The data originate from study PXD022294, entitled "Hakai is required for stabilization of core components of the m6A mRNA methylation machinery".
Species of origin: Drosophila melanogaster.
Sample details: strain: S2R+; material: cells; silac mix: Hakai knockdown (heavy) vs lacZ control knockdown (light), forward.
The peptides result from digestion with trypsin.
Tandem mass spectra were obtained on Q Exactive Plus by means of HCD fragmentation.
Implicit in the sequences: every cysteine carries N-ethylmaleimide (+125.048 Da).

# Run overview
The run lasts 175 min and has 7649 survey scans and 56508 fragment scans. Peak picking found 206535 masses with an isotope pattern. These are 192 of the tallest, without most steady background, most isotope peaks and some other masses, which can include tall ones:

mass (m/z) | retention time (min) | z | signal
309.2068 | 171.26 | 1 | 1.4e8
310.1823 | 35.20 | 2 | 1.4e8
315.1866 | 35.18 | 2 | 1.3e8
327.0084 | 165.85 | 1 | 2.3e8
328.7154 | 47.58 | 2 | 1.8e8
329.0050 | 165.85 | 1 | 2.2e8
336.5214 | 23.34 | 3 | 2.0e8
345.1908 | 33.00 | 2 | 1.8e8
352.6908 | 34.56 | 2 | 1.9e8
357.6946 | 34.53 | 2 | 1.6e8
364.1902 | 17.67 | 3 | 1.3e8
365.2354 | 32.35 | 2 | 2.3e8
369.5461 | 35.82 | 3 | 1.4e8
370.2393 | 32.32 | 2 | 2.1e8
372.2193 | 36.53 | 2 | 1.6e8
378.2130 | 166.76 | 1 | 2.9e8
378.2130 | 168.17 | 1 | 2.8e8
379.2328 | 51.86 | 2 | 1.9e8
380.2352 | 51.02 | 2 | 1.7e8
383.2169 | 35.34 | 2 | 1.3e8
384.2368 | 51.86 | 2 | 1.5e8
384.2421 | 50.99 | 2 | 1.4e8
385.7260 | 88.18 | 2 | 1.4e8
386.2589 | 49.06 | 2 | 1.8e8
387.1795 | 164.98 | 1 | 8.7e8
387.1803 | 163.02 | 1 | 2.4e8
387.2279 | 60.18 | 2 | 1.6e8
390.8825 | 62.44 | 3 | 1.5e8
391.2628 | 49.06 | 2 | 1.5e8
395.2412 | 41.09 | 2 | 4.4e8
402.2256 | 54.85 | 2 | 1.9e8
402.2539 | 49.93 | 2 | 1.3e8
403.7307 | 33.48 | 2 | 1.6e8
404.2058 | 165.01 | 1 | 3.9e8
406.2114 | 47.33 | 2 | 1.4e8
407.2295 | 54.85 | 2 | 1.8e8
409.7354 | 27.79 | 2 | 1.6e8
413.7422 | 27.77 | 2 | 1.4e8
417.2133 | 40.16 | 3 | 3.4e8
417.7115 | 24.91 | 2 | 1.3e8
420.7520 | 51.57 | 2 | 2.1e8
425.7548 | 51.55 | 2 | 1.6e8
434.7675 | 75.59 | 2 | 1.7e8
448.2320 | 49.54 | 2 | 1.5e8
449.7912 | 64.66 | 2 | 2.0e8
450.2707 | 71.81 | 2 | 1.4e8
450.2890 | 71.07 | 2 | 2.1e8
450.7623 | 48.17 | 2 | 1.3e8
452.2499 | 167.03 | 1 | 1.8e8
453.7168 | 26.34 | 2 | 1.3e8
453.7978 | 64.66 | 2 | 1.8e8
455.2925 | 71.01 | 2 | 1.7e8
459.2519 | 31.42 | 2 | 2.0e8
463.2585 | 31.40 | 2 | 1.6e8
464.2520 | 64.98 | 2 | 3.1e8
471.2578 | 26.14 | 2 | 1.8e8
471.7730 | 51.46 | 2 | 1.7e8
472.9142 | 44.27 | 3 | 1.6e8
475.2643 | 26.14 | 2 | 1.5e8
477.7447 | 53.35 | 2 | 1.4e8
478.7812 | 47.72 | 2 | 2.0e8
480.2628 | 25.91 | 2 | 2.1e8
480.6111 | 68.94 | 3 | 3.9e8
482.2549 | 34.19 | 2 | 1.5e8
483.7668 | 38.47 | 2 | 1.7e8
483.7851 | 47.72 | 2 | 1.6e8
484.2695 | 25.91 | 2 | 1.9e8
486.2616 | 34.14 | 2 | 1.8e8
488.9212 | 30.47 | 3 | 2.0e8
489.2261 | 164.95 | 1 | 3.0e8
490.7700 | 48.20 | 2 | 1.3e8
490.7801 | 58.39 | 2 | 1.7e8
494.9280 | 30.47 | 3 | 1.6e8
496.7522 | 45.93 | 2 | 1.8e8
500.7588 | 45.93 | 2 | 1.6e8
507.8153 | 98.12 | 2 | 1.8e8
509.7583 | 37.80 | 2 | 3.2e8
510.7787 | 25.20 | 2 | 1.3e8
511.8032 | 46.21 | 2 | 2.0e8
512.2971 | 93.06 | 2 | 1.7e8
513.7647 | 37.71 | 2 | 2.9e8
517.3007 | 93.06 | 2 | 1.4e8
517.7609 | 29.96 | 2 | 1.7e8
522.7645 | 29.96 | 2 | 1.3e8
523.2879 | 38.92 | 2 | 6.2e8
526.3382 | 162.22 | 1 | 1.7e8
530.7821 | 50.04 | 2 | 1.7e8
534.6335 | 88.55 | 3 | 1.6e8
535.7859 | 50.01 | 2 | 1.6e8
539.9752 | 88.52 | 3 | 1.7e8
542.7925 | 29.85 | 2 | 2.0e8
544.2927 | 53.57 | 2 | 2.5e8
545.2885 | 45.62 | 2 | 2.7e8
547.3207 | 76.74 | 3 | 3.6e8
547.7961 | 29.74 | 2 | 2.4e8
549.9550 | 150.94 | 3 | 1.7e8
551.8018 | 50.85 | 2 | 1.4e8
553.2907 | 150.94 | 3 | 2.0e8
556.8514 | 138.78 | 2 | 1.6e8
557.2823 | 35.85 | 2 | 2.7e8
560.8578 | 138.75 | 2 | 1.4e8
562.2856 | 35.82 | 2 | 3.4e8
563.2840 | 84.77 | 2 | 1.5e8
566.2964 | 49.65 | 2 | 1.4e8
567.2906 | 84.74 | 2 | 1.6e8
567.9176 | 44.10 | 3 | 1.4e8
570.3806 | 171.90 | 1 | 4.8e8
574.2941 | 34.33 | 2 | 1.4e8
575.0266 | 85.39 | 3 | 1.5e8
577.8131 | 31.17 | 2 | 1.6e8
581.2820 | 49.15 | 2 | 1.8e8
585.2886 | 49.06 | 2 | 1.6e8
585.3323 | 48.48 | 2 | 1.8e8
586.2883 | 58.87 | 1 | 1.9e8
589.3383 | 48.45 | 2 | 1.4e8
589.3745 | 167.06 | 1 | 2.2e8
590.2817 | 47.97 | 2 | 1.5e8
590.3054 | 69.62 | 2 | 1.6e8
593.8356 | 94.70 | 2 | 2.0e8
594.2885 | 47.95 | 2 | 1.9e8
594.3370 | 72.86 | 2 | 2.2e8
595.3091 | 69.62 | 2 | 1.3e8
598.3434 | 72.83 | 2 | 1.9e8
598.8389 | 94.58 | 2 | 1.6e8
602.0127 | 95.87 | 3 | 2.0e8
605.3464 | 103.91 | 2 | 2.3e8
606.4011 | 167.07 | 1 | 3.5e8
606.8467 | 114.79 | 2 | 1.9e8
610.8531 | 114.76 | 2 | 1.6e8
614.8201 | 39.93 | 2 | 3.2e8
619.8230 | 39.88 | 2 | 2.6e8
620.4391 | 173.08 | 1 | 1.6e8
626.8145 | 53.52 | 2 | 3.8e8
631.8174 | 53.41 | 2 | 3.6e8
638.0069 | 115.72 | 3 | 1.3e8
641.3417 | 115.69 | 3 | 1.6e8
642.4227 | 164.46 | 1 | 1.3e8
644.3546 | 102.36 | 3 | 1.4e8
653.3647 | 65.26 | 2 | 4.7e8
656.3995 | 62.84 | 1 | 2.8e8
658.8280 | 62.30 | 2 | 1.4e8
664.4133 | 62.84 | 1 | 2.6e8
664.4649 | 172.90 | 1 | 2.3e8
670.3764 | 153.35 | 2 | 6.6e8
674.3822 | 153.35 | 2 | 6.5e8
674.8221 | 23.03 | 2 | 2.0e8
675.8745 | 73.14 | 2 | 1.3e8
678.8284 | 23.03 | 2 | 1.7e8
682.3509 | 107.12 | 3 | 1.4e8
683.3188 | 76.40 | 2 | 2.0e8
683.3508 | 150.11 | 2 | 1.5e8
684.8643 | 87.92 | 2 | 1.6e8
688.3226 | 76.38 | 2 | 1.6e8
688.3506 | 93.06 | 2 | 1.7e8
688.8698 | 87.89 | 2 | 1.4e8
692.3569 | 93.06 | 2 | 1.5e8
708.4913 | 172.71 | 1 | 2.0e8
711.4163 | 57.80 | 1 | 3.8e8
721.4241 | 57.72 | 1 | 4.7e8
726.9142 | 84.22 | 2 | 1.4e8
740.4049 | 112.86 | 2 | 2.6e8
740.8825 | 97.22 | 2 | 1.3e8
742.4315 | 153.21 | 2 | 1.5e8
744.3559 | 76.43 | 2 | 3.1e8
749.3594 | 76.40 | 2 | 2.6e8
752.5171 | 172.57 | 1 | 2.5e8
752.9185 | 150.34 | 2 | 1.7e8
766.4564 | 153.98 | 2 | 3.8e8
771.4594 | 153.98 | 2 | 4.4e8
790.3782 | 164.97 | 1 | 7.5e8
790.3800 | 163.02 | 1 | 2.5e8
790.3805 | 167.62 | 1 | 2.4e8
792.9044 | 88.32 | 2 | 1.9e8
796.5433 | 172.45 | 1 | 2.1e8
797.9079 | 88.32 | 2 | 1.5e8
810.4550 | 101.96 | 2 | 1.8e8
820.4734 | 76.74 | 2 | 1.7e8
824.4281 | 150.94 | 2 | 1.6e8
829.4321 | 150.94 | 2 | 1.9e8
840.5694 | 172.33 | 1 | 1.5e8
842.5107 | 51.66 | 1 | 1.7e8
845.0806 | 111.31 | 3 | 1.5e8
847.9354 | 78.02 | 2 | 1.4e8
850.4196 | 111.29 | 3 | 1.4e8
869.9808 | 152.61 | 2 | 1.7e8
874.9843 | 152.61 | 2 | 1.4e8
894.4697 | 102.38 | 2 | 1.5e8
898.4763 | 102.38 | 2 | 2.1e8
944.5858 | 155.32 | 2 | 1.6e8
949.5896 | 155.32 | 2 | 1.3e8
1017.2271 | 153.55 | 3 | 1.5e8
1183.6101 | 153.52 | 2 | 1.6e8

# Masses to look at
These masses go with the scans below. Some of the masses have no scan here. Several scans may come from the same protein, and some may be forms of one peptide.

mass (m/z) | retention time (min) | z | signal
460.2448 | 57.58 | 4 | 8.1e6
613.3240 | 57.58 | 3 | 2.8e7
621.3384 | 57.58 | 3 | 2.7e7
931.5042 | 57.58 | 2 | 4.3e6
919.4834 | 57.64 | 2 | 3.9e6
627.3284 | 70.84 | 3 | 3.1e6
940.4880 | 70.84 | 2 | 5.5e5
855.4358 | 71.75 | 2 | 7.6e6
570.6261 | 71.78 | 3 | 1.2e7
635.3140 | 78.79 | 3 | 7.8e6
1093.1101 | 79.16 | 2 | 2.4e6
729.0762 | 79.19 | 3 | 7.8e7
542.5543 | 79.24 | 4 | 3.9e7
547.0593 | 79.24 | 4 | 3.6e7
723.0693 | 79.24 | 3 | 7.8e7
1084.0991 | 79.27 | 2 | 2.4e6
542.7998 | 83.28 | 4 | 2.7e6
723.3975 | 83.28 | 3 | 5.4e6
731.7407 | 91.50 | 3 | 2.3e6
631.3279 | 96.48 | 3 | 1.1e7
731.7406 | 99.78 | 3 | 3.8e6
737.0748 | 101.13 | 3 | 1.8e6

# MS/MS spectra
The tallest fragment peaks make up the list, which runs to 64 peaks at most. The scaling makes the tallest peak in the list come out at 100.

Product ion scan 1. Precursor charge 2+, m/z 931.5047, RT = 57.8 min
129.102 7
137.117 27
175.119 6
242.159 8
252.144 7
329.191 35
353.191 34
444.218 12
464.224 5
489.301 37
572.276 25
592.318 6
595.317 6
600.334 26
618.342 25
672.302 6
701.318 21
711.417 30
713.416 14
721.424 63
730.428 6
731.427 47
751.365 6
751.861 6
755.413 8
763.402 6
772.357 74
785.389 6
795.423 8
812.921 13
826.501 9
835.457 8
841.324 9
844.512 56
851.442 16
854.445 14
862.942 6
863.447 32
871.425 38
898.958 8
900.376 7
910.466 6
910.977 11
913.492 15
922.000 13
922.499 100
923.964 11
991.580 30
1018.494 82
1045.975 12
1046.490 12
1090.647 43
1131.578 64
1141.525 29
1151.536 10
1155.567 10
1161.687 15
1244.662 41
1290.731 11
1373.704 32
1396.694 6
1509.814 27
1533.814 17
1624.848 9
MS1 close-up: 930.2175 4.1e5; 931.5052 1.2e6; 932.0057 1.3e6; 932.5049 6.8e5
Marked peaks: 922.499 = precursor-H2O²⁺, 1018.494 = y9, 772.357 = y7, 1131.578 = y10, 844.512 = b7, 731.427 = b6, 1090.647 = b9, 1244.662 = y11, 871.425 = y8, 489.301 = b4, 329.191 = y3, 353.191 = b3, 1373.704 = y12, 863.447 = y15²⁺, 991.580 = b8, 137.117 = y1-H2O, 1509.814 = y13, 600.334 = b5-H2O, 618.342 = b5, 572.276 = y5, 701.318 = y6, 1533.814 = b13, 1161.687 = b10, 713.416 = b6-H2O, 854.445 = b15²⁺, 812.921 = y14²⁺, 444.218 = y4, 1290.731 = b11, 826.501 = b7-H2O, 1624.848 = y14, 755.413 = y13²⁺, 242.159 = y2, 252.144 = int DK(+8)
Proposed sequence: K(+8)TDK(+8)EIIFVAEQDSSK(+8)
Probability: 0.99
Protein: Dolichyl-diphosphooligosaccharide--protein glycosyltransferase subunit 2 (OstDelta, Q7K110)

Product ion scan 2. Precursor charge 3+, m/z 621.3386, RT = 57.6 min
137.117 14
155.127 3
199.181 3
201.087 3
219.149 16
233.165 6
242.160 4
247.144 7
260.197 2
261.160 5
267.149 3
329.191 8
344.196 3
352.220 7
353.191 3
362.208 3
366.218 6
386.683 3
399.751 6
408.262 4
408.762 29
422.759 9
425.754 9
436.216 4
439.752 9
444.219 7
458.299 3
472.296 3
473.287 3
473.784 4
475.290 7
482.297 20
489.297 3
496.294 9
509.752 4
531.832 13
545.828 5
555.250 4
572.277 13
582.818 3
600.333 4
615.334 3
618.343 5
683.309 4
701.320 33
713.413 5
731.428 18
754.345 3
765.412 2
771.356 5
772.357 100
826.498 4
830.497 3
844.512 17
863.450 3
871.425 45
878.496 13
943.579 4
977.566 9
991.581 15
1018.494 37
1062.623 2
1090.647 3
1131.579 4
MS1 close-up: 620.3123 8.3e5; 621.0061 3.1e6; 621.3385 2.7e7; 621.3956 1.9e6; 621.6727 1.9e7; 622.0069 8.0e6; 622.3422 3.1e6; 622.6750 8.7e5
The same neutral mass as scan 1, at another charge and at about the same time. The peaks in common include scan 1's y4, y5, y6, y7, y8, y9, y10 and y15²⁺.
Marked peaks: 772.357 = y7, 871.425 = y8, 1018.494 = y9, 701.320 = y6, 731.428 = b6, 844.512 = b7, 219.149 = int FV-CO, 991.581 = b8, 137.117 = y1-H2O, 572.277 = y5, 496.294 = b8²⁺, 422.759 = b7²⁺, 329.191 = y3, 444.219 = y4, 247.144 = int FV, 233.165 = int IF-CO, 366.218 = b6²⁺, 545.828 = b9²⁺, 618.343 = b5, 261.160 = int IF, 713.413 = b6-H2O, 509.752 = y9²⁺, 683.309 = y6-H2O, 436.216 = y8²⁺, 1131.579 = y10, 555.250 = y5-NH3, 242.160 = y2, 826.498 = b7-H2O, 600.333 = b5-H2O, 353.191 = b3, 863.450 = y15²⁺, 1090.647 = b9, 615.334 = precursor-H2O³⁺, 489.297 = b4, 386.683 = y7²⁺, 155.127 = y1, 201.087 = int AE, 754.345 = y7-H2O
Proposed sequence: K(+8)TDK(+8)EIIFVAEQDSSK(+8)
Probability: 0.99
Protein: Dolichyl-diphosphooligosaccharide--protein glycosyltransferase subunit 2 (OstDelta, Q7K110)

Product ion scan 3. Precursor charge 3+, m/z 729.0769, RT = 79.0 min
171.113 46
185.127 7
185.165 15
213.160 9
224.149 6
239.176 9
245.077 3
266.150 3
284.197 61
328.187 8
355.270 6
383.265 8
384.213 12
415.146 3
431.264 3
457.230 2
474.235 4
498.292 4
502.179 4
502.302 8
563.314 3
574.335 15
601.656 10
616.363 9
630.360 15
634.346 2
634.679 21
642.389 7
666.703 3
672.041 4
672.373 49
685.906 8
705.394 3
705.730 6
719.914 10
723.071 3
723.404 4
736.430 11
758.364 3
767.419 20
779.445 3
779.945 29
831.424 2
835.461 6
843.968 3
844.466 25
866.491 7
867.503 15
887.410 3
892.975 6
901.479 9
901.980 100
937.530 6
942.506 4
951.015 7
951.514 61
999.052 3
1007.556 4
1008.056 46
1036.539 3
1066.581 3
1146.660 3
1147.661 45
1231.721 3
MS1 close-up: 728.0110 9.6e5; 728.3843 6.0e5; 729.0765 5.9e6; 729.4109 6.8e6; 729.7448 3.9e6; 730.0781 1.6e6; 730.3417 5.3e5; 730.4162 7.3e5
Marked peaks: 901.980 = y16²⁺, 284.197 = b3, 951.514 = b18²⁺, 672.373 = y18³⁺, 1008.056 = y18²⁺, 171.113 = b2, 1147.661 = y10, 779.945 = y14²⁺, 844.466 = y15²⁺, 634.679 = y17³⁺, 767.419 = y6, 185.165 = int VL-CO, 630.360 = y5, 574.335 = y10²⁺, 384.213 = y6²⁺, 736.430 = y13²⁺, 213.160 = int VL, 685.906 = y12²⁺, 383.265 = b4, 328.187 = int LVD, 502.302 = y4, 185.127 = y1, 866.491 = y7, 642.389 = y11²⁺, 892.975 = y16-H2O²⁺, 705.730 = y19³⁺ isotope, 224.149 = int SK(+8), 937.530 = y8, 355.270 = a4, 835.461 = y15-H2O²⁺, 723.404 = precursor-NH3³⁺, 942.506 = b18-H2O²⁺, 498.292 = b5, 705.394 = y19³⁺, 999.052 = y18-H2O²⁺, 245.077 = int DE, 723.071 = precursor-H2O³⁺, 431.264 = y3, 457.230 = int LVDE
Proposed sequence: AVLVDESTSK(+8)PLAVHQAFVR(+10)
Probability: 0.99
Protein: Dolichyl-diphosphooligosaccharide--protein glycosyltransferase subunit 2 (OstDelta, Q7K110)

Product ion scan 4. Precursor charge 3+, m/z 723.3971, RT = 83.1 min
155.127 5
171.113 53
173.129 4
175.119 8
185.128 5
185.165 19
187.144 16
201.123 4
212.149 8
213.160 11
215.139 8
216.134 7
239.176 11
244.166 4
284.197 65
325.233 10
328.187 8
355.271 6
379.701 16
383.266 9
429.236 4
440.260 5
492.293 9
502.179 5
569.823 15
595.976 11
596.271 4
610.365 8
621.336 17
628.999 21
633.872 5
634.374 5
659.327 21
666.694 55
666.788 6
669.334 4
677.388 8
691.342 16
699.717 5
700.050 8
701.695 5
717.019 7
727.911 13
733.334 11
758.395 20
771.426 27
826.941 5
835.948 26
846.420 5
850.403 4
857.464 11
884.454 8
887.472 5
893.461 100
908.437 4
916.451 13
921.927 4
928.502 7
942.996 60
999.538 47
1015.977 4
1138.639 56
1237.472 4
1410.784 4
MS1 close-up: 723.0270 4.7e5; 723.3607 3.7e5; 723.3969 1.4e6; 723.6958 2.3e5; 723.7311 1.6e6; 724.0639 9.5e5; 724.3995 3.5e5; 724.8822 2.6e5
Against scan 3, the neutral mass is about 17.04 Da lighter. The peaks in common include scan 3's b2, b3 and b4. Shifted by that mass, divided by the ion's charge: that scan's y11²⁺ to 633.872, y12²⁺ to 677.388, y13²⁺ to 727.911, y14²⁺ to 771.426, y15²⁺ to 835.948.
Marked peaks: 893.461 = y16²⁺, 284.197 = b3, 942.996 = y17²⁺, 1138.639 = y10, 666.694 = y18³⁺, 171.113 = b2, 999.538 = y18²⁺, 771.426 = y14²⁺, 835.948 = y15²⁺, 628.999 = y17³⁺, 758.395 = y6, 185.165 = int VL-CO, 621.336 = y5, 379.701 = y6²⁺, 569.823 = y10²⁺, 727.911 = y13²⁺, 213.160 = int VL, 857.464 = y7, 492.293 = y4, 383.266 = b4, 328.187 = int LVD, 175.119 = y1, 677.388 = y12²⁺, 884.454 = y16-H2O²⁺, 700.050 = y19³⁺ isotope, 216.134 = int SK, 928.502 = y8, 355.271 = a4, 826.941 = y15-H2O²⁺, 185.128 = int LA, 634.374 = y11²⁺ isotope, 633.872 = y11²⁺, 699.717 = y19³⁺, 429.236 = y7²⁺, 1410.784 = b14
Proposed sequence: AVLVDESTSKPLAVHQ(deam)AFVR
Probability: 0.99
Protein: Dolichyl-diphosphooligosaccharide--protein glycosyltransferase subunit 2 (OstDelta, Q7K110)

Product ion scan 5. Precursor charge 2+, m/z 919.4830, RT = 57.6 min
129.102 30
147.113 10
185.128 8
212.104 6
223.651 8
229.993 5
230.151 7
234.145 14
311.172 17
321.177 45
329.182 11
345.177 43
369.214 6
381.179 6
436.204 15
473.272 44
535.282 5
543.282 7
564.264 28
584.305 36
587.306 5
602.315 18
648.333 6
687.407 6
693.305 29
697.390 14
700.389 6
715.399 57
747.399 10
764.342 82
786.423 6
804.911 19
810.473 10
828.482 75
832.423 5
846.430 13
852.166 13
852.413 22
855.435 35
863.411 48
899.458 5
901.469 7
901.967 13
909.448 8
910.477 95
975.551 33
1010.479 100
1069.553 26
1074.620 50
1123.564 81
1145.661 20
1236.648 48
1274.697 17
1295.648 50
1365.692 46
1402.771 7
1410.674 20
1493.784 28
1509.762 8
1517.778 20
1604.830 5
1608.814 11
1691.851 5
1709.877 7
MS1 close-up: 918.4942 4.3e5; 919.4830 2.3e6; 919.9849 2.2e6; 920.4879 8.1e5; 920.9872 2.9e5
Marked peaks: 1010.479 = y9, 910.477 = precursor-H2O²⁺, 764.342 = y7, 1123.564 = y10, 828.482 = b7, 715.399 = b6, 1074.620 = b9, 1236.648 = y11, 863.411 = y8, 1365.692 = y12, 321.177 = y3, 473.272 = b4, 345.177 = b3, 584.305 = b5-H2O, 855.435 = y15²⁺, 975.551 = b8, 129.102 = y1-H2O, 693.305 = y6, 564.264 = y5, 1493.784 = y13, 1145.661 = b10, 1517.778 = b13, 804.911 = y14²⁺, 602.315 = b5, 1274.697 = b11, 436.204 = y4, 697.390 = b6-H2O, 234.145 = y2, 846.430 = b15²⁺, 1608.814 = y14, 147.113 = y1, 747.399 = y13²⁺, 810.473 = b7-H2O, 1402.771 = b12, 230.151 = b2, 687.407 = a6, 1691.851 = b15, 1604.830 = b14
Proposed sequence: KTDKEIIFVAEQDSSK
Probability: 0.99
Protein: Dolichyl-diphosphooligosaccharide--protein glycosyltransferase subunit 2 (OstDelta, Q7K110)

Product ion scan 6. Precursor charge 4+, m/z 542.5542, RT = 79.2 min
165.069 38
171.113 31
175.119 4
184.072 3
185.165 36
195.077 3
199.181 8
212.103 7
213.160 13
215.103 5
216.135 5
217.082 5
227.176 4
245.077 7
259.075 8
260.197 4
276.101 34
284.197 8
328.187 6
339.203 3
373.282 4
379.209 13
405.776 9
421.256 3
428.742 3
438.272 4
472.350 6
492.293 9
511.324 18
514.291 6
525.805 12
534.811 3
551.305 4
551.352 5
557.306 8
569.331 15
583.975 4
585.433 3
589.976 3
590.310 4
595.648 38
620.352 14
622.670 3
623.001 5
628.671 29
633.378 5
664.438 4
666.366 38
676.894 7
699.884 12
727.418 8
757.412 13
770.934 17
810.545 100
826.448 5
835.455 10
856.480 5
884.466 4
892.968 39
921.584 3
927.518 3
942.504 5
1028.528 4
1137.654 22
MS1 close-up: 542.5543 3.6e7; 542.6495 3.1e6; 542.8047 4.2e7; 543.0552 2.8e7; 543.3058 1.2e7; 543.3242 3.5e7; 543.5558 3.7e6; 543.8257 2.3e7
Against scan 4, this peptide measures about 0.98 Da lighter. Shared peaks include scan 4's b2, b3, y1 and y4. Shifted by that mass, divided by the ion's charge: that scan's y5 to 620.352, y6 to 757.412, y6²⁺ to 379.209, y7 to 856.480, y7²⁺ to 428.742.
Marked peaks: 892.968 = y16²⁺, 595.648 = y16³⁺, 666.366 = y18³⁺, 185.165 = int VL-CO, 171.113 = b2, 628.671 = y17³⁺, 1137.654 = y10, 770.934 = y14²⁺, 569.331 = y10²⁺, 620.352 = y5, 213.160 = int VL, 379.209 = y6²⁺, 757.412 = y6, 835.455 = y15²⁺, 492.293 = y4, 284.197 = b3, 727.418 = y13²⁺, 557.306 = y15³⁺, 676.894 = y12²⁺, 245.077 = int DE, 328.187 = int LVD, 514.291 = y14³⁺, 215.103 = int VD, 216.135 = int SK, 633.378 = y11²⁺, 856.480 = y7, 217.082 = int ES, 942.504 = y17²⁺, 826.448 = y15-H2O²⁺, 175.119 = y1, 428.742 = y7²⁺, 927.518 = y8, 421.256 = y3
Proposed sequence: AVLVDESTSKPLAVHQAFVR
Probability: 0.99
Protein: Dolichyl-diphosphooligosaccharide--protein glycosyltransferase subunit 2 (OstDelta, Q7K110)
Apparently also in the isolation window: M(ox)QPQIVLLK (2+, m/z 543.32): 260.197 = y2, 276.101 = b2, 373.282 = y3, 472.350 = y4, 585.433 = y5, 810.545 = y7

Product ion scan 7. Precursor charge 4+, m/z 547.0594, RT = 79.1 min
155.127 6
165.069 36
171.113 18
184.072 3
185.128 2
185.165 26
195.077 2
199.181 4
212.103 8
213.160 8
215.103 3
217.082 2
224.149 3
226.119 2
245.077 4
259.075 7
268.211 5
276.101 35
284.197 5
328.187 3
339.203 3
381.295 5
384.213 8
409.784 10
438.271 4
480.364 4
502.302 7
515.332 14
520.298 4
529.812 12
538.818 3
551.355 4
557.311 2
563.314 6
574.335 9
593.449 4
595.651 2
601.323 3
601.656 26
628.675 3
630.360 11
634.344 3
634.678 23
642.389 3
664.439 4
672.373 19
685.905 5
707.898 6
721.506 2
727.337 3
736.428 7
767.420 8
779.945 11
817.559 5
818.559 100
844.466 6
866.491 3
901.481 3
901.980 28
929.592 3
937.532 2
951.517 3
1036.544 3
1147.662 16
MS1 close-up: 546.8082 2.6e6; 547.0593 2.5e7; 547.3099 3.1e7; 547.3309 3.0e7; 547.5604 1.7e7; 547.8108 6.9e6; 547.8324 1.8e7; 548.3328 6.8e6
Same neutral mass as scan 3, in a different charge state and at about the same time. The peaks in common include scan 3's y10²⁺, y11²⁺, y12²⁺, y13²⁺, y14²⁺, y15²⁺, y16²⁺ and y18³⁺.
Marked peaks: 901.980 = y16²⁺, 601.656 = y16³⁺, 634.678 = b18³⁺, 672.373 = y18³⁺, 171.113 = b2, 1147.662 = y10, 779.945 = y14²⁺, 630.360 = y5, 574.335 = y10²⁺, 767.420 = y6, 384.213 = y6²⁺, 736.428 = y13²⁺, 502.302 = y4, 844.466 = y15²⁺, 563.314 = y15³⁺, 685.905 = y12²⁺, 284.197 = b3, 520.298 = y14³⁺, 328.187 = int LVD, 642.389 = y11²⁺, 951.517 = b18²⁺, 866.491 = y7, 937.532 = y8, 185.128 = y1
Proposed sequence: AVLVDESTSK(+8)PLAVHQAFVR(+10)
Probability: 0.99
Protein: Dolichyl-diphosphooligosaccharide--protein glycosyltransferase subunit 2 (OstDelta, Q7K110)

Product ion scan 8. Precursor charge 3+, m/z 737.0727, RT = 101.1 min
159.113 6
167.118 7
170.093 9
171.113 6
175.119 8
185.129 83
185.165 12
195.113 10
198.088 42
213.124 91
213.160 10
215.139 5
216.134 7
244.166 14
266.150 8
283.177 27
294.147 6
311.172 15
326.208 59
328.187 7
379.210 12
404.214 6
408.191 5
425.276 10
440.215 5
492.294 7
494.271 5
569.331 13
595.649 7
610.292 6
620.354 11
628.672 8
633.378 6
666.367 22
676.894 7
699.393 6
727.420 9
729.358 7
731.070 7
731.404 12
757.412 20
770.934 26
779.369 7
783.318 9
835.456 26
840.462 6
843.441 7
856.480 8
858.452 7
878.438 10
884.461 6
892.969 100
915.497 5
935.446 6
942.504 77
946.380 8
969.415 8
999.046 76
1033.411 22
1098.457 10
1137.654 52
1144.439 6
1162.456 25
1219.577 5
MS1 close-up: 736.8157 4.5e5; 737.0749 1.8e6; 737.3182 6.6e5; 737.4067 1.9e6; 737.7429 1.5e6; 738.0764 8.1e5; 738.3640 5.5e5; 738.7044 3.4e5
Compared with scan 6, this peptide measures about 42.01 Da heavier. Shared peaks include that scan's y12²⁺, y13²⁺, y14²⁺, y15²⁺, y16²⁺, y17²⁺, y17³⁺ and y18³⁺. Shifted by that mass: that scan's b2 to 213.124, b3 to 326.208.
Marked peaks: 892.969 = y16²⁺, 213.124 = b2, 185.129 = a2, 942.504 = y17²⁺, 999.046 = y18²⁺, 326.208 = b3, 1137.654 = y10, 835.456 = y15²⁺, 770.934 = y14²⁺, 666.367 = y18³⁺, 757.412 = y6, 569.331 = y10²⁺, 731.404 = precursor-NH3³⁺, 379.210 = y6²⁺, 185.165 = int VL-CO, 620.354 = y5, 425.276 = b4, 195.113 = b2-H2O, 213.160 = int VL, 727.420 = y13²⁺, 175.119 = y1, 628.672 = y17³⁺, 856.480 = y7, 492.294 = y4, 328.187 = int LVD, 676.894 = y12²⁺, 216.134 = int SK, 731.070 = precursor-H2O³⁺, 633.378 = y11²⁺, 884.461 = y16-NH3²⁺, 404.214 = int STSK, 699.393 = y19³⁺, 171.113 = int AV
Proposed sequence: (ac)-AVLVDESTSKPLAVHQAFVR
Probability: 0.80
Competing matches: none of these [0.20]
Protein: Dolichyl-diphosphooligosaccharide--protein glycosyltransferase subunit 2 (OstDelta, Q7K110), if the peptide is right

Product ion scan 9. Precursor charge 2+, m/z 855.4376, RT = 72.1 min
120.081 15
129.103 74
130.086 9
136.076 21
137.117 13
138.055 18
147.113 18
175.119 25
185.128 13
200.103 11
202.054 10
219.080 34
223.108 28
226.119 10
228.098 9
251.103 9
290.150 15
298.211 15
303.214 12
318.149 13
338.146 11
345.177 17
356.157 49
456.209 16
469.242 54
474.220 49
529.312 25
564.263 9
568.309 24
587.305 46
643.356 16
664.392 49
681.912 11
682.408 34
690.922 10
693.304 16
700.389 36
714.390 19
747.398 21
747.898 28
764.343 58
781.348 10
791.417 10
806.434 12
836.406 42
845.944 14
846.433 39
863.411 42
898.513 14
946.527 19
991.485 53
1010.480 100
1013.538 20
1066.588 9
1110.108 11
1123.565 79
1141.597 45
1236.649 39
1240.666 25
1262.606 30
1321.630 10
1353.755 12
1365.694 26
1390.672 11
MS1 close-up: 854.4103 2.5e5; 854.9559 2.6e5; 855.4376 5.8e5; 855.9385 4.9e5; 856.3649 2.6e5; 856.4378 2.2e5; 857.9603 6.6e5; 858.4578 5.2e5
Compared with scan 5, this peptide measures about 128.09 Da lighter. Recurring here: scan 5's y6, y7, y8, y9, y10, y11, y12 and y13²⁺. Moved by the same mass: scan 5's b4 to 345.177 (b3 here), b5 to 474.220 (b4 here), b6 to 587.305 (b5 here), b7 to 700.389 (b6 here), b9 to 946.527 (b8 here).
Marked peaks: 1010.480 = y9, 1123.565 = y10, 129.103 = y1-H2O, 764.343 = y7, 474.220 = b4, 587.305 = b5, 863.411 = y8, 846.433 = precursor-H2O²⁺, 1236.649 = y11, 700.389 = b6, 747.898 = y13²⁺ isotope, 1365.694 = y12, 747.398 = y13²⁺, 946.527 = b8, 147.113 = y1, 345.177 = b3, 693.304 = y6, 456.209 = b4-H2O, 120.081 = imm(F), 564.263 = y5, 130.086 = y1-NH3
Proposed sequence: TDKEIIFVAEQDSSK
Probability: 0.99
Protein: Dolichyl-diphosphooligosaccharide--protein glycosyltransferase subunit 2 (OstDelta, Q7K110)

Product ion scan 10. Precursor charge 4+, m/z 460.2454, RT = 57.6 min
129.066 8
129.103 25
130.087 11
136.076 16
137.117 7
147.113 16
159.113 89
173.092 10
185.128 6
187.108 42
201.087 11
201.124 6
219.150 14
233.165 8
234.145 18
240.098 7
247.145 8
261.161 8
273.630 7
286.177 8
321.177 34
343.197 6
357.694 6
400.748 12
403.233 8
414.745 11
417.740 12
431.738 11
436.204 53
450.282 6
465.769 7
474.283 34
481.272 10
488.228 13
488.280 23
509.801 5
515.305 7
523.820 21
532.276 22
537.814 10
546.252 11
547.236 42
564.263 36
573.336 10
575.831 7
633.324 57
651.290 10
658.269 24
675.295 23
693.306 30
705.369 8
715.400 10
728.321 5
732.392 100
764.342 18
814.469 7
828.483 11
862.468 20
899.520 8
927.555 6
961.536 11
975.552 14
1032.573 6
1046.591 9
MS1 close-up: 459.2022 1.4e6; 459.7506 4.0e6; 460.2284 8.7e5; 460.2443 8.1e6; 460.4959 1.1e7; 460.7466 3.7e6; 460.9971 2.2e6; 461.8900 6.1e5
The same neutral mass as scan 5, at another charge and at about the same time. The peaks in common include that scan's b8, y1, y2, y3, y4, y5, y6 and y7.
Marked peaks: 436.204 = y4, 547.236 = y5-NH3, 564.263 = y5, 321.177 = y3, 693.306 = y6, 129.103 = y1-H2O, 488.280 = b8²⁺, 675.295 = y6-H2O, 764.342 = y7, 234.145 = y2, 147.113 = y1, 975.552 = b8, 546.252 = y5-H2O, 414.745 = b7²⁺, 828.483 = b7, 130.087 = y1-NH3, 715.400 = b6, 573.336 = b10²⁺, 537.814 = b9²⁺, 173.092 = b3²⁺, 273.630 = y5-H2O²⁺
Proposed sequence: KTDKEIIFVAEQDSSK
Probability: 0.99
Protein: Dolichyl-diphosphooligosaccharide--protein glycosyltransferase subunit 2 (OstDelta, Q7K110)

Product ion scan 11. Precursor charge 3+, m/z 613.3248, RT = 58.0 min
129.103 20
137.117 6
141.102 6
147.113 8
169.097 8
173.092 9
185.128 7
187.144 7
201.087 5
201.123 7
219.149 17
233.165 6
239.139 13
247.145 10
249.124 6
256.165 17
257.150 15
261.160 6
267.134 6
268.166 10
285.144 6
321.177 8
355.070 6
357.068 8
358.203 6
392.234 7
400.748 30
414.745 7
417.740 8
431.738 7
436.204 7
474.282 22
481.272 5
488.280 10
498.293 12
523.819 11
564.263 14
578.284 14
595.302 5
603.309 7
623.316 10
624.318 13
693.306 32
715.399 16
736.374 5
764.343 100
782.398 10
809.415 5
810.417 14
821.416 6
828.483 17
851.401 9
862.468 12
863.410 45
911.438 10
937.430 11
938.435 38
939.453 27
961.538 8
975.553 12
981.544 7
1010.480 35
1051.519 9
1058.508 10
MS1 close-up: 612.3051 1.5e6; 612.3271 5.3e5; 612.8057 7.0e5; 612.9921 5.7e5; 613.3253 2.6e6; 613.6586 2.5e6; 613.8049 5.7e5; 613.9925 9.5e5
Same neutral mass as scan 10, at another charge and at about the same time. Shared peaks include scan 10's b8, b8²⁺, y1, y3, y4, y5, y6 and y7.
Marked peaks: 764.343 = y7, 863.410 = y8, 1010.480 = y9, 693.306 = y6, 129.103 = y1-H2O, 828.483 = b7, 715.399 = b6, 564.263 = y5, 975.553 = b8, 488.280 = b8²⁺, 173.092 = b3²⁺, 147.113 = y1, 321.177 = y3, 414.745 = b7²⁺, 436.204 = y4, 358.203 = b6²⁺
Proposed sequence: KTDKEIIFVAEQDSSK
Probability: 0.99
Protein: Dolichyl-diphosphooligosaccharide--protein glycosyltransferase subunit 2 (OstDelta, Q7K110)

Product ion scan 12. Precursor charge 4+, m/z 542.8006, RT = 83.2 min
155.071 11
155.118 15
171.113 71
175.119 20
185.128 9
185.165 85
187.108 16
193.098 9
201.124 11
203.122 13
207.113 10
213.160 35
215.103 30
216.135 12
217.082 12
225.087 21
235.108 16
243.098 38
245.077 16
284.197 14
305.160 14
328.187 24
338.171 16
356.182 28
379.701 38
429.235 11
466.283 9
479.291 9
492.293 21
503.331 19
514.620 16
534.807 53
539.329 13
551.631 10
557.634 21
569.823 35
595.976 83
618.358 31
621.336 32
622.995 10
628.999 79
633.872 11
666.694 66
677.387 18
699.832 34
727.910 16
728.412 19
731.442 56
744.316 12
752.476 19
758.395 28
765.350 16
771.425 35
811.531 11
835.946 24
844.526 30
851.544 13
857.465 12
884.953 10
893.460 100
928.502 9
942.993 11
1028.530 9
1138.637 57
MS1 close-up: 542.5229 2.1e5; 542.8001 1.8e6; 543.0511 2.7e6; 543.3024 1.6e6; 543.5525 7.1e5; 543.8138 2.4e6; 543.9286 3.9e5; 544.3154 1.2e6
Same neutral mass as scan 4, in a different charge state and at about the same time. Recurring here: that scan's y12²⁺, y13²⁺, y14²⁺, y15²⁺, y16²⁺, y17²⁺, y17³⁺ and y18³⁺.
Marked peaks: 893.460 = y16²⁺, 185.165 = int VL-CO, 595.976 = y16³⁺, 628.999 = y17³⁺, 171.113 = b2, 666.694 = y18³⁺, 1138.637 = y10, 379.701 = y6²⁺, 569.823 = y10²⁺, 771.425 = y14²⁺, 213.160 = int VL, 621.336 = y5, 215.103 = int VD, 758.395 = y6, 835.946 = y15²⁺, 328.187 = int LVD, 557.634 = y15³⁺, 492.293 = y4, 175.119 = y1, 728.412 = y13²⁺ isotope, 677.387 = y12²⁺, 187.108 = int VD-CO, 514.620 = y14³⁺, 727.910 = y13²⁺, 245.077 = int DE, 284.197 = b3, 216.135 = int SK, 857.465 = y7, 217.082 = int ES, 633.872 = y11²⁺, 429.235 = y7²⁺, 942.993 = y17²⁺, 884.953 = y16-NH3²⁺, 928.502 = y8, 185.128 = int LA
Proposed sequence: AVLVDESTSKPLAVHQ(deam)AFVR
Probability: 0.99
Protein: Dolichyl-diphosphooligosaccharide--protein glycosyltransferase subunit 2 (OstDelta, Q7K110)

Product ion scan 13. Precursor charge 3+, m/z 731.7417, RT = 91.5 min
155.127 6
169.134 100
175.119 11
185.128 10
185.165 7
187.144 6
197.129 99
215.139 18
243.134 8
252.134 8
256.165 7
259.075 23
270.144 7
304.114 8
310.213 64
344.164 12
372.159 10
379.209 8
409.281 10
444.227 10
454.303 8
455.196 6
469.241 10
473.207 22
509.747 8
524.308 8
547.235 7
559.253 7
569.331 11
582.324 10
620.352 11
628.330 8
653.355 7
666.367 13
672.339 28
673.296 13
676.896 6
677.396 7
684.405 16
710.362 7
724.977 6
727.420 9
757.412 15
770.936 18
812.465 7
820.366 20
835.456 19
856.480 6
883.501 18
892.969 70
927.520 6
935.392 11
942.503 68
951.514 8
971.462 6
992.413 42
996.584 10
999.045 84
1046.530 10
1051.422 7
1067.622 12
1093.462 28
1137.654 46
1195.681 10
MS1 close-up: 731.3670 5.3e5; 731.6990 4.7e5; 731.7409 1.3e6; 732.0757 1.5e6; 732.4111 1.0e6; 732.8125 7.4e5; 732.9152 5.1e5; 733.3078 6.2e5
Relative to scan 6, this peptide measures about 26.02 Da heavier. Recurring here: that scan's y10²⁺, y12²⁺, y13²⁺, y14²⁺, y15²⁺, y16²⁺, y17²⁺ and y18³⁺. Shifted by that mass: scan 6's b2 to 197.129, b3 to 310.213.
Marked peaks: 169.134 = a2, 197.129 = b2, 999.045 = y18²⁺, 892.969 = y16²⁺, 942.503 = y17²⁺, 310.213 = b3, 1137.654 = y10, 835.456 = y15²⁺, 770.936 = y14²⁺, 757.412 = y6, 666.367 = y18³⁺, 175.119 = y1, 620.352 = y5, 569.331 = y10²⁺, 409.281 = b4, 185.128 = int LA, 727.420 = y13²⁺, 379.209 = y6²⁺, 524.308 = b5, 951.514 = b18-H2O²⁺, 677.396 = y12²⁺ isotope, 653.355 = b6, 856.480 = y7, 676.896 = y12²⁺, 927.520 = y8
Proposed sequence: (+26)-AVLVDESTSKPLAVHQAFVR
Probability: 0.85
Competing matches: none of these [0.15]
Protein: Dolichyl-diphosphooligosaccharide--protein glycosyltransferase subunit 2 (OstDelta, Q7K110)

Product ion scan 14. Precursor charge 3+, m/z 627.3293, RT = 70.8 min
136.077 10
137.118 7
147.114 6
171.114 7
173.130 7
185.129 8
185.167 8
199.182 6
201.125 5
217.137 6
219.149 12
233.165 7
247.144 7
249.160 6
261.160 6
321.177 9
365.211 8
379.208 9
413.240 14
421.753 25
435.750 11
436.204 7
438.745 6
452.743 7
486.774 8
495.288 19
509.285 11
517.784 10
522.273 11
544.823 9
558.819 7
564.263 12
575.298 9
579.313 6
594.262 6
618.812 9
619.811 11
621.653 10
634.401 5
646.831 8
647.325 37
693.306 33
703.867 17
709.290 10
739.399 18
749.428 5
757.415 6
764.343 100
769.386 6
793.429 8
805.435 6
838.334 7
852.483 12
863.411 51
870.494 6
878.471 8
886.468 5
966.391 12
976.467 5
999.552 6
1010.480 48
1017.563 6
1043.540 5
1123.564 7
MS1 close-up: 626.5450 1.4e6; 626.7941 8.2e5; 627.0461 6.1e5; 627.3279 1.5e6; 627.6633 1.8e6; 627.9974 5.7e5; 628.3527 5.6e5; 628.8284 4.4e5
Relative to scan 11, the neutral mass is about 42.01 Da heavier. Shared peaks include that scan's y1, y3, y4, y5, y6, y7, y8 and y9. Moved by the same mass, divided by the ion's charge: scan 11's b6 to 757.415, b6²⁺ to 379.208, b7 to 870.494, b7²⁺ to 435.750, b8 to 1017.563.
Marked peaks: 764.343 = y7, 863.411 = y8, 1010.480 = y9, 693.306 = y6, 739.399 = b6-H2O, 564.263 = y5, 219.149 = int FV-CO, 852.483 = b7-H2O, 435.750 = b7²⁺, 509.285 = b8²⁺, 621.653 = precursor-NH3³⁺, 379.208 = b6²⁺, 321.177 = y3, 171.114 = b1, 1123.564 = y10, 247.144 = int FV, 436.204 = y4, 233.165 = int IF-CO, 558.819 = b9²⁺, 261.160 = int IF, 999.552 = b8-H2O, 1017.563 = b8, 757.415 = b6, 870.494 = b7, 147.114 = y1
Proposed sequence: (ac)-KTDKEIIFVAEQDSSK
Probability: 0.85
Competing matches: none of these [0.15]
Protein: Dolichyl-diphosphooligosaccharide--protein glycosyltransferase subunit 2 (OstDelta, Q7K110)

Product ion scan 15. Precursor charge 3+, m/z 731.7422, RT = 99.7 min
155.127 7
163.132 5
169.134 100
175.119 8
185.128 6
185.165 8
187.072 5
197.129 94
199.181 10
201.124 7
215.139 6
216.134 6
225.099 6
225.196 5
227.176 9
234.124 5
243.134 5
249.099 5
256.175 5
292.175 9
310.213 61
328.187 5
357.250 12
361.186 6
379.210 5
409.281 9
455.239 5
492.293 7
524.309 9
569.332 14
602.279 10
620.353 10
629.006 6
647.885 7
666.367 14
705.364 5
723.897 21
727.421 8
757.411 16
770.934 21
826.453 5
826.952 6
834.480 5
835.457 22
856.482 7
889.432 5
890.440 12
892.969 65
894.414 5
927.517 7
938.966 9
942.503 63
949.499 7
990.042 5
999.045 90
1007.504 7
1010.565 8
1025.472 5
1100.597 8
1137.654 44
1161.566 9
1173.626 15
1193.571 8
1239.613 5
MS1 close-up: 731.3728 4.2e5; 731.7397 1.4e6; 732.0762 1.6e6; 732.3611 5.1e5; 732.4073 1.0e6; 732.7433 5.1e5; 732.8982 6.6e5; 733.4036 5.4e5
The same precursor as scan 13, but 8 min later. Recurring here: scan 13's y10²⁺, y13²⁺, y14²⁺, y15²⁺, y16²⁺, y17²⁺, y18²⁺ and y18³⁺.
Marked peaks: 169.134 = a2, 197.129 = b2, 999.045 = y18²⁺, 892.969 = y16²⁺, 942.503 = y17²⁺, 310.213 = b3, 1137.654 = y10, 835.457 = y15²⁺, 770.934 = y14²⁺, 757.411 = y6, 666.367 = y18³⁺, 569.332 = y10²⁺, 620.353 = y5, 409.281 = b4, 524.309 = b5, 175.119 = y1, 727.421 = y13²⁺, 492.293 = y4, 856.482 = y7, 927.517 = y8, 826.952 = y15-H2O²⁺ isotope, 185.128 = int LA, 216.134 = int SK, 256.175 = y2-H2O, 990.042 = y18-H2O²⁺, 328.187 = int LVD, 379.210 = y6²⁺, 826.453 = y15-H2O²⁺
Proposed sequence: (+26)-AVLVDESTSKPLAVHQAFVR
Probability: 0.80
Competing matches: none of these [0.20]
Protein: Dolichyl-diphosphooligosaccharide--protein glycosyltransferase subunit 2 (OstDelta, Q7K110), if the peptide is right

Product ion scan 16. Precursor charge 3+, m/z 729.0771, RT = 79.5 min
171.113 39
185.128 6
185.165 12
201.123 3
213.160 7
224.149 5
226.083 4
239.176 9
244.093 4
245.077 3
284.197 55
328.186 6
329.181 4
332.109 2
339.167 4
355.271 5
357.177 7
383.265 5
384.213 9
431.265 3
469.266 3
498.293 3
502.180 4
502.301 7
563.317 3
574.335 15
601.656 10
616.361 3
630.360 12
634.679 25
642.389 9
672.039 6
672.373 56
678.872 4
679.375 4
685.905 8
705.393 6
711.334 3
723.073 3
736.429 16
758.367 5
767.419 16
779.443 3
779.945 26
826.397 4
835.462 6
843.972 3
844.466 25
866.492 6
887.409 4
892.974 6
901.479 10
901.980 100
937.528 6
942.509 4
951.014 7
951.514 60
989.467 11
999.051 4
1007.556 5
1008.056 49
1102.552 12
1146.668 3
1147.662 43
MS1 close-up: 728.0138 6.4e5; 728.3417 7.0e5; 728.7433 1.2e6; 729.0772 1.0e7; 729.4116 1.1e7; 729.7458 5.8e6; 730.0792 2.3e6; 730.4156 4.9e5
The same precursor as scan 3 and at about the same time. Recurring here: that scan's y13²⁺, y14²⁺, y15²⁺, y16²⁺, y17³⁺, y18²⁺, y18³⁺ and y19³⁺.
Marked peaks: 901.980 = y16²⁺, 951.514 = b18²⁺, 672.373 = y18³⁺, 284.197 = b3, 1008.056 = y18²⁺, 1147.662 = y10, 171.113 = b2, 779.945 = y14²⁺, 844.466 = y15²⁺, 634.679 = y17³⁺, 767.419 = y6, 736.429 = y13²⁺, 574.335 = y10²⁺, 185.165 = int VL-CO, 630.360 = y5, 642.389 = y11²⁺, 384.213 = y6²⁺, 685.905 = y12²⁺, 502.301 = y4, 213.160 = int VL, 892.974 = y16-H2O²⁺, 185.128 = y1, 866.492 = y7, 328.186 = int LVD, 705.393 = y19³⁺, 835.462 = y15-H2O²⁺, 937.528 = y8, 355.271 = a4, 383.265 = b4, 224.149 = int SK(+8), 999.051 = y18-H2O²⁺, 942.509 = b18-H2O²⁺, 498.293 = b5, 245.077 = int DE, 431.265 = y3, 469.266 = y8²⁺, 723.073 = precursor-H2O³⁺, 332.109 = int DES
Proposed sequence: AVLVDESTSK(+8)PLAVHQAFVR(+10)
Probability: 0.99
Protein: Dolichyl-diphosphooligosaccharide--protein glycosyltransferase subunit 2 (OstDelta, Q7K110)

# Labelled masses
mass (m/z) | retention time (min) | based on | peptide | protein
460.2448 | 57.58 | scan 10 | KTDKEIIFVAEQDSSK | OstDelta
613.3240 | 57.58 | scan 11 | KTDKEIIFVAEQDSSK | OstDelta
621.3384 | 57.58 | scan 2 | K(+8)TDK(+8)EIIFVAEQDSSK(+8) | OstDelta
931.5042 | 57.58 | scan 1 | K(+8)TDK(+8)EIIFVAEQDSSK(+8) | OstDelta
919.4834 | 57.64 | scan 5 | KTDKEIIFVAEQDSSK | OstDelta
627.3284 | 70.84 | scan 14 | (ac)-KTDKEIIFVAEQDSSK | OstDelta
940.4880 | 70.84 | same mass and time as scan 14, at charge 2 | (ac)-KTDKEIIFVAEQDSSK | OstDelta
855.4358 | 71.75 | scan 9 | TDKEIIFVAEQDSSK | OstDelta
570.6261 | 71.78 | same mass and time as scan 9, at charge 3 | TDKEIIFVAEQDSSK | OstDelta
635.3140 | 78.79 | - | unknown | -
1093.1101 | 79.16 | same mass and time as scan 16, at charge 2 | AVLVDESTSK(+8)PLAVHQAFVR(+10) | OstDelta
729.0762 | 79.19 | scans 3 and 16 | AVLVDESTSK(+8)PLAVHQAFVR(+10) | OstDelta
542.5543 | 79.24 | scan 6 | AVLVDESTSKPLAVHQAFVR | OstDelta
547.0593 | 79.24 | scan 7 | AVLVDESTSK(+8)PLAVHQAFVR(+10) | OstDelta
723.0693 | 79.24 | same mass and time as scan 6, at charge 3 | AVLVDESTSKPLAVHQAFVR | OstDelta
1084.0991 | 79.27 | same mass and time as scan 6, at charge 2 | AVLVDESTSKPLAVHQAFVR | OstDelta
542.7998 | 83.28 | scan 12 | AVLVDESTSKPLAVHQ(deam)AFVR | OstDelta
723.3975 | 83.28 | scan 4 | AVLVDESTSKPLAVHQ(deam)AFVR | OstDelta
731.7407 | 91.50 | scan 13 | (+26)-AVLVDESTSKPLAVHQAFVR | OstDelta
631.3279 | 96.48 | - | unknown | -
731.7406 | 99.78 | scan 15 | (+26)-AVLVDESTSKPLAVHQAFVR (uncertain) | OstDelta, if the peptide is right
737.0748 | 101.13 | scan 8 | (ac)-AVLVDESTSKPLAVHQAFVR (uncertain) | OstDelta, if the peptide is right

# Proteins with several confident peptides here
- Scans 1, 2, 3, 4, 5, 6, 7, 9, 10, 11, 12, 13, 14 and 16: 3 peptides of Dolichyl-diphosphooligosaccharide--protein glycosyltransferase subunit 2 (OstDelta, Q7K110). These scans cover residues 420-439 and 444-459 of its 634 residues. Scans 8 and 15 may belong here too.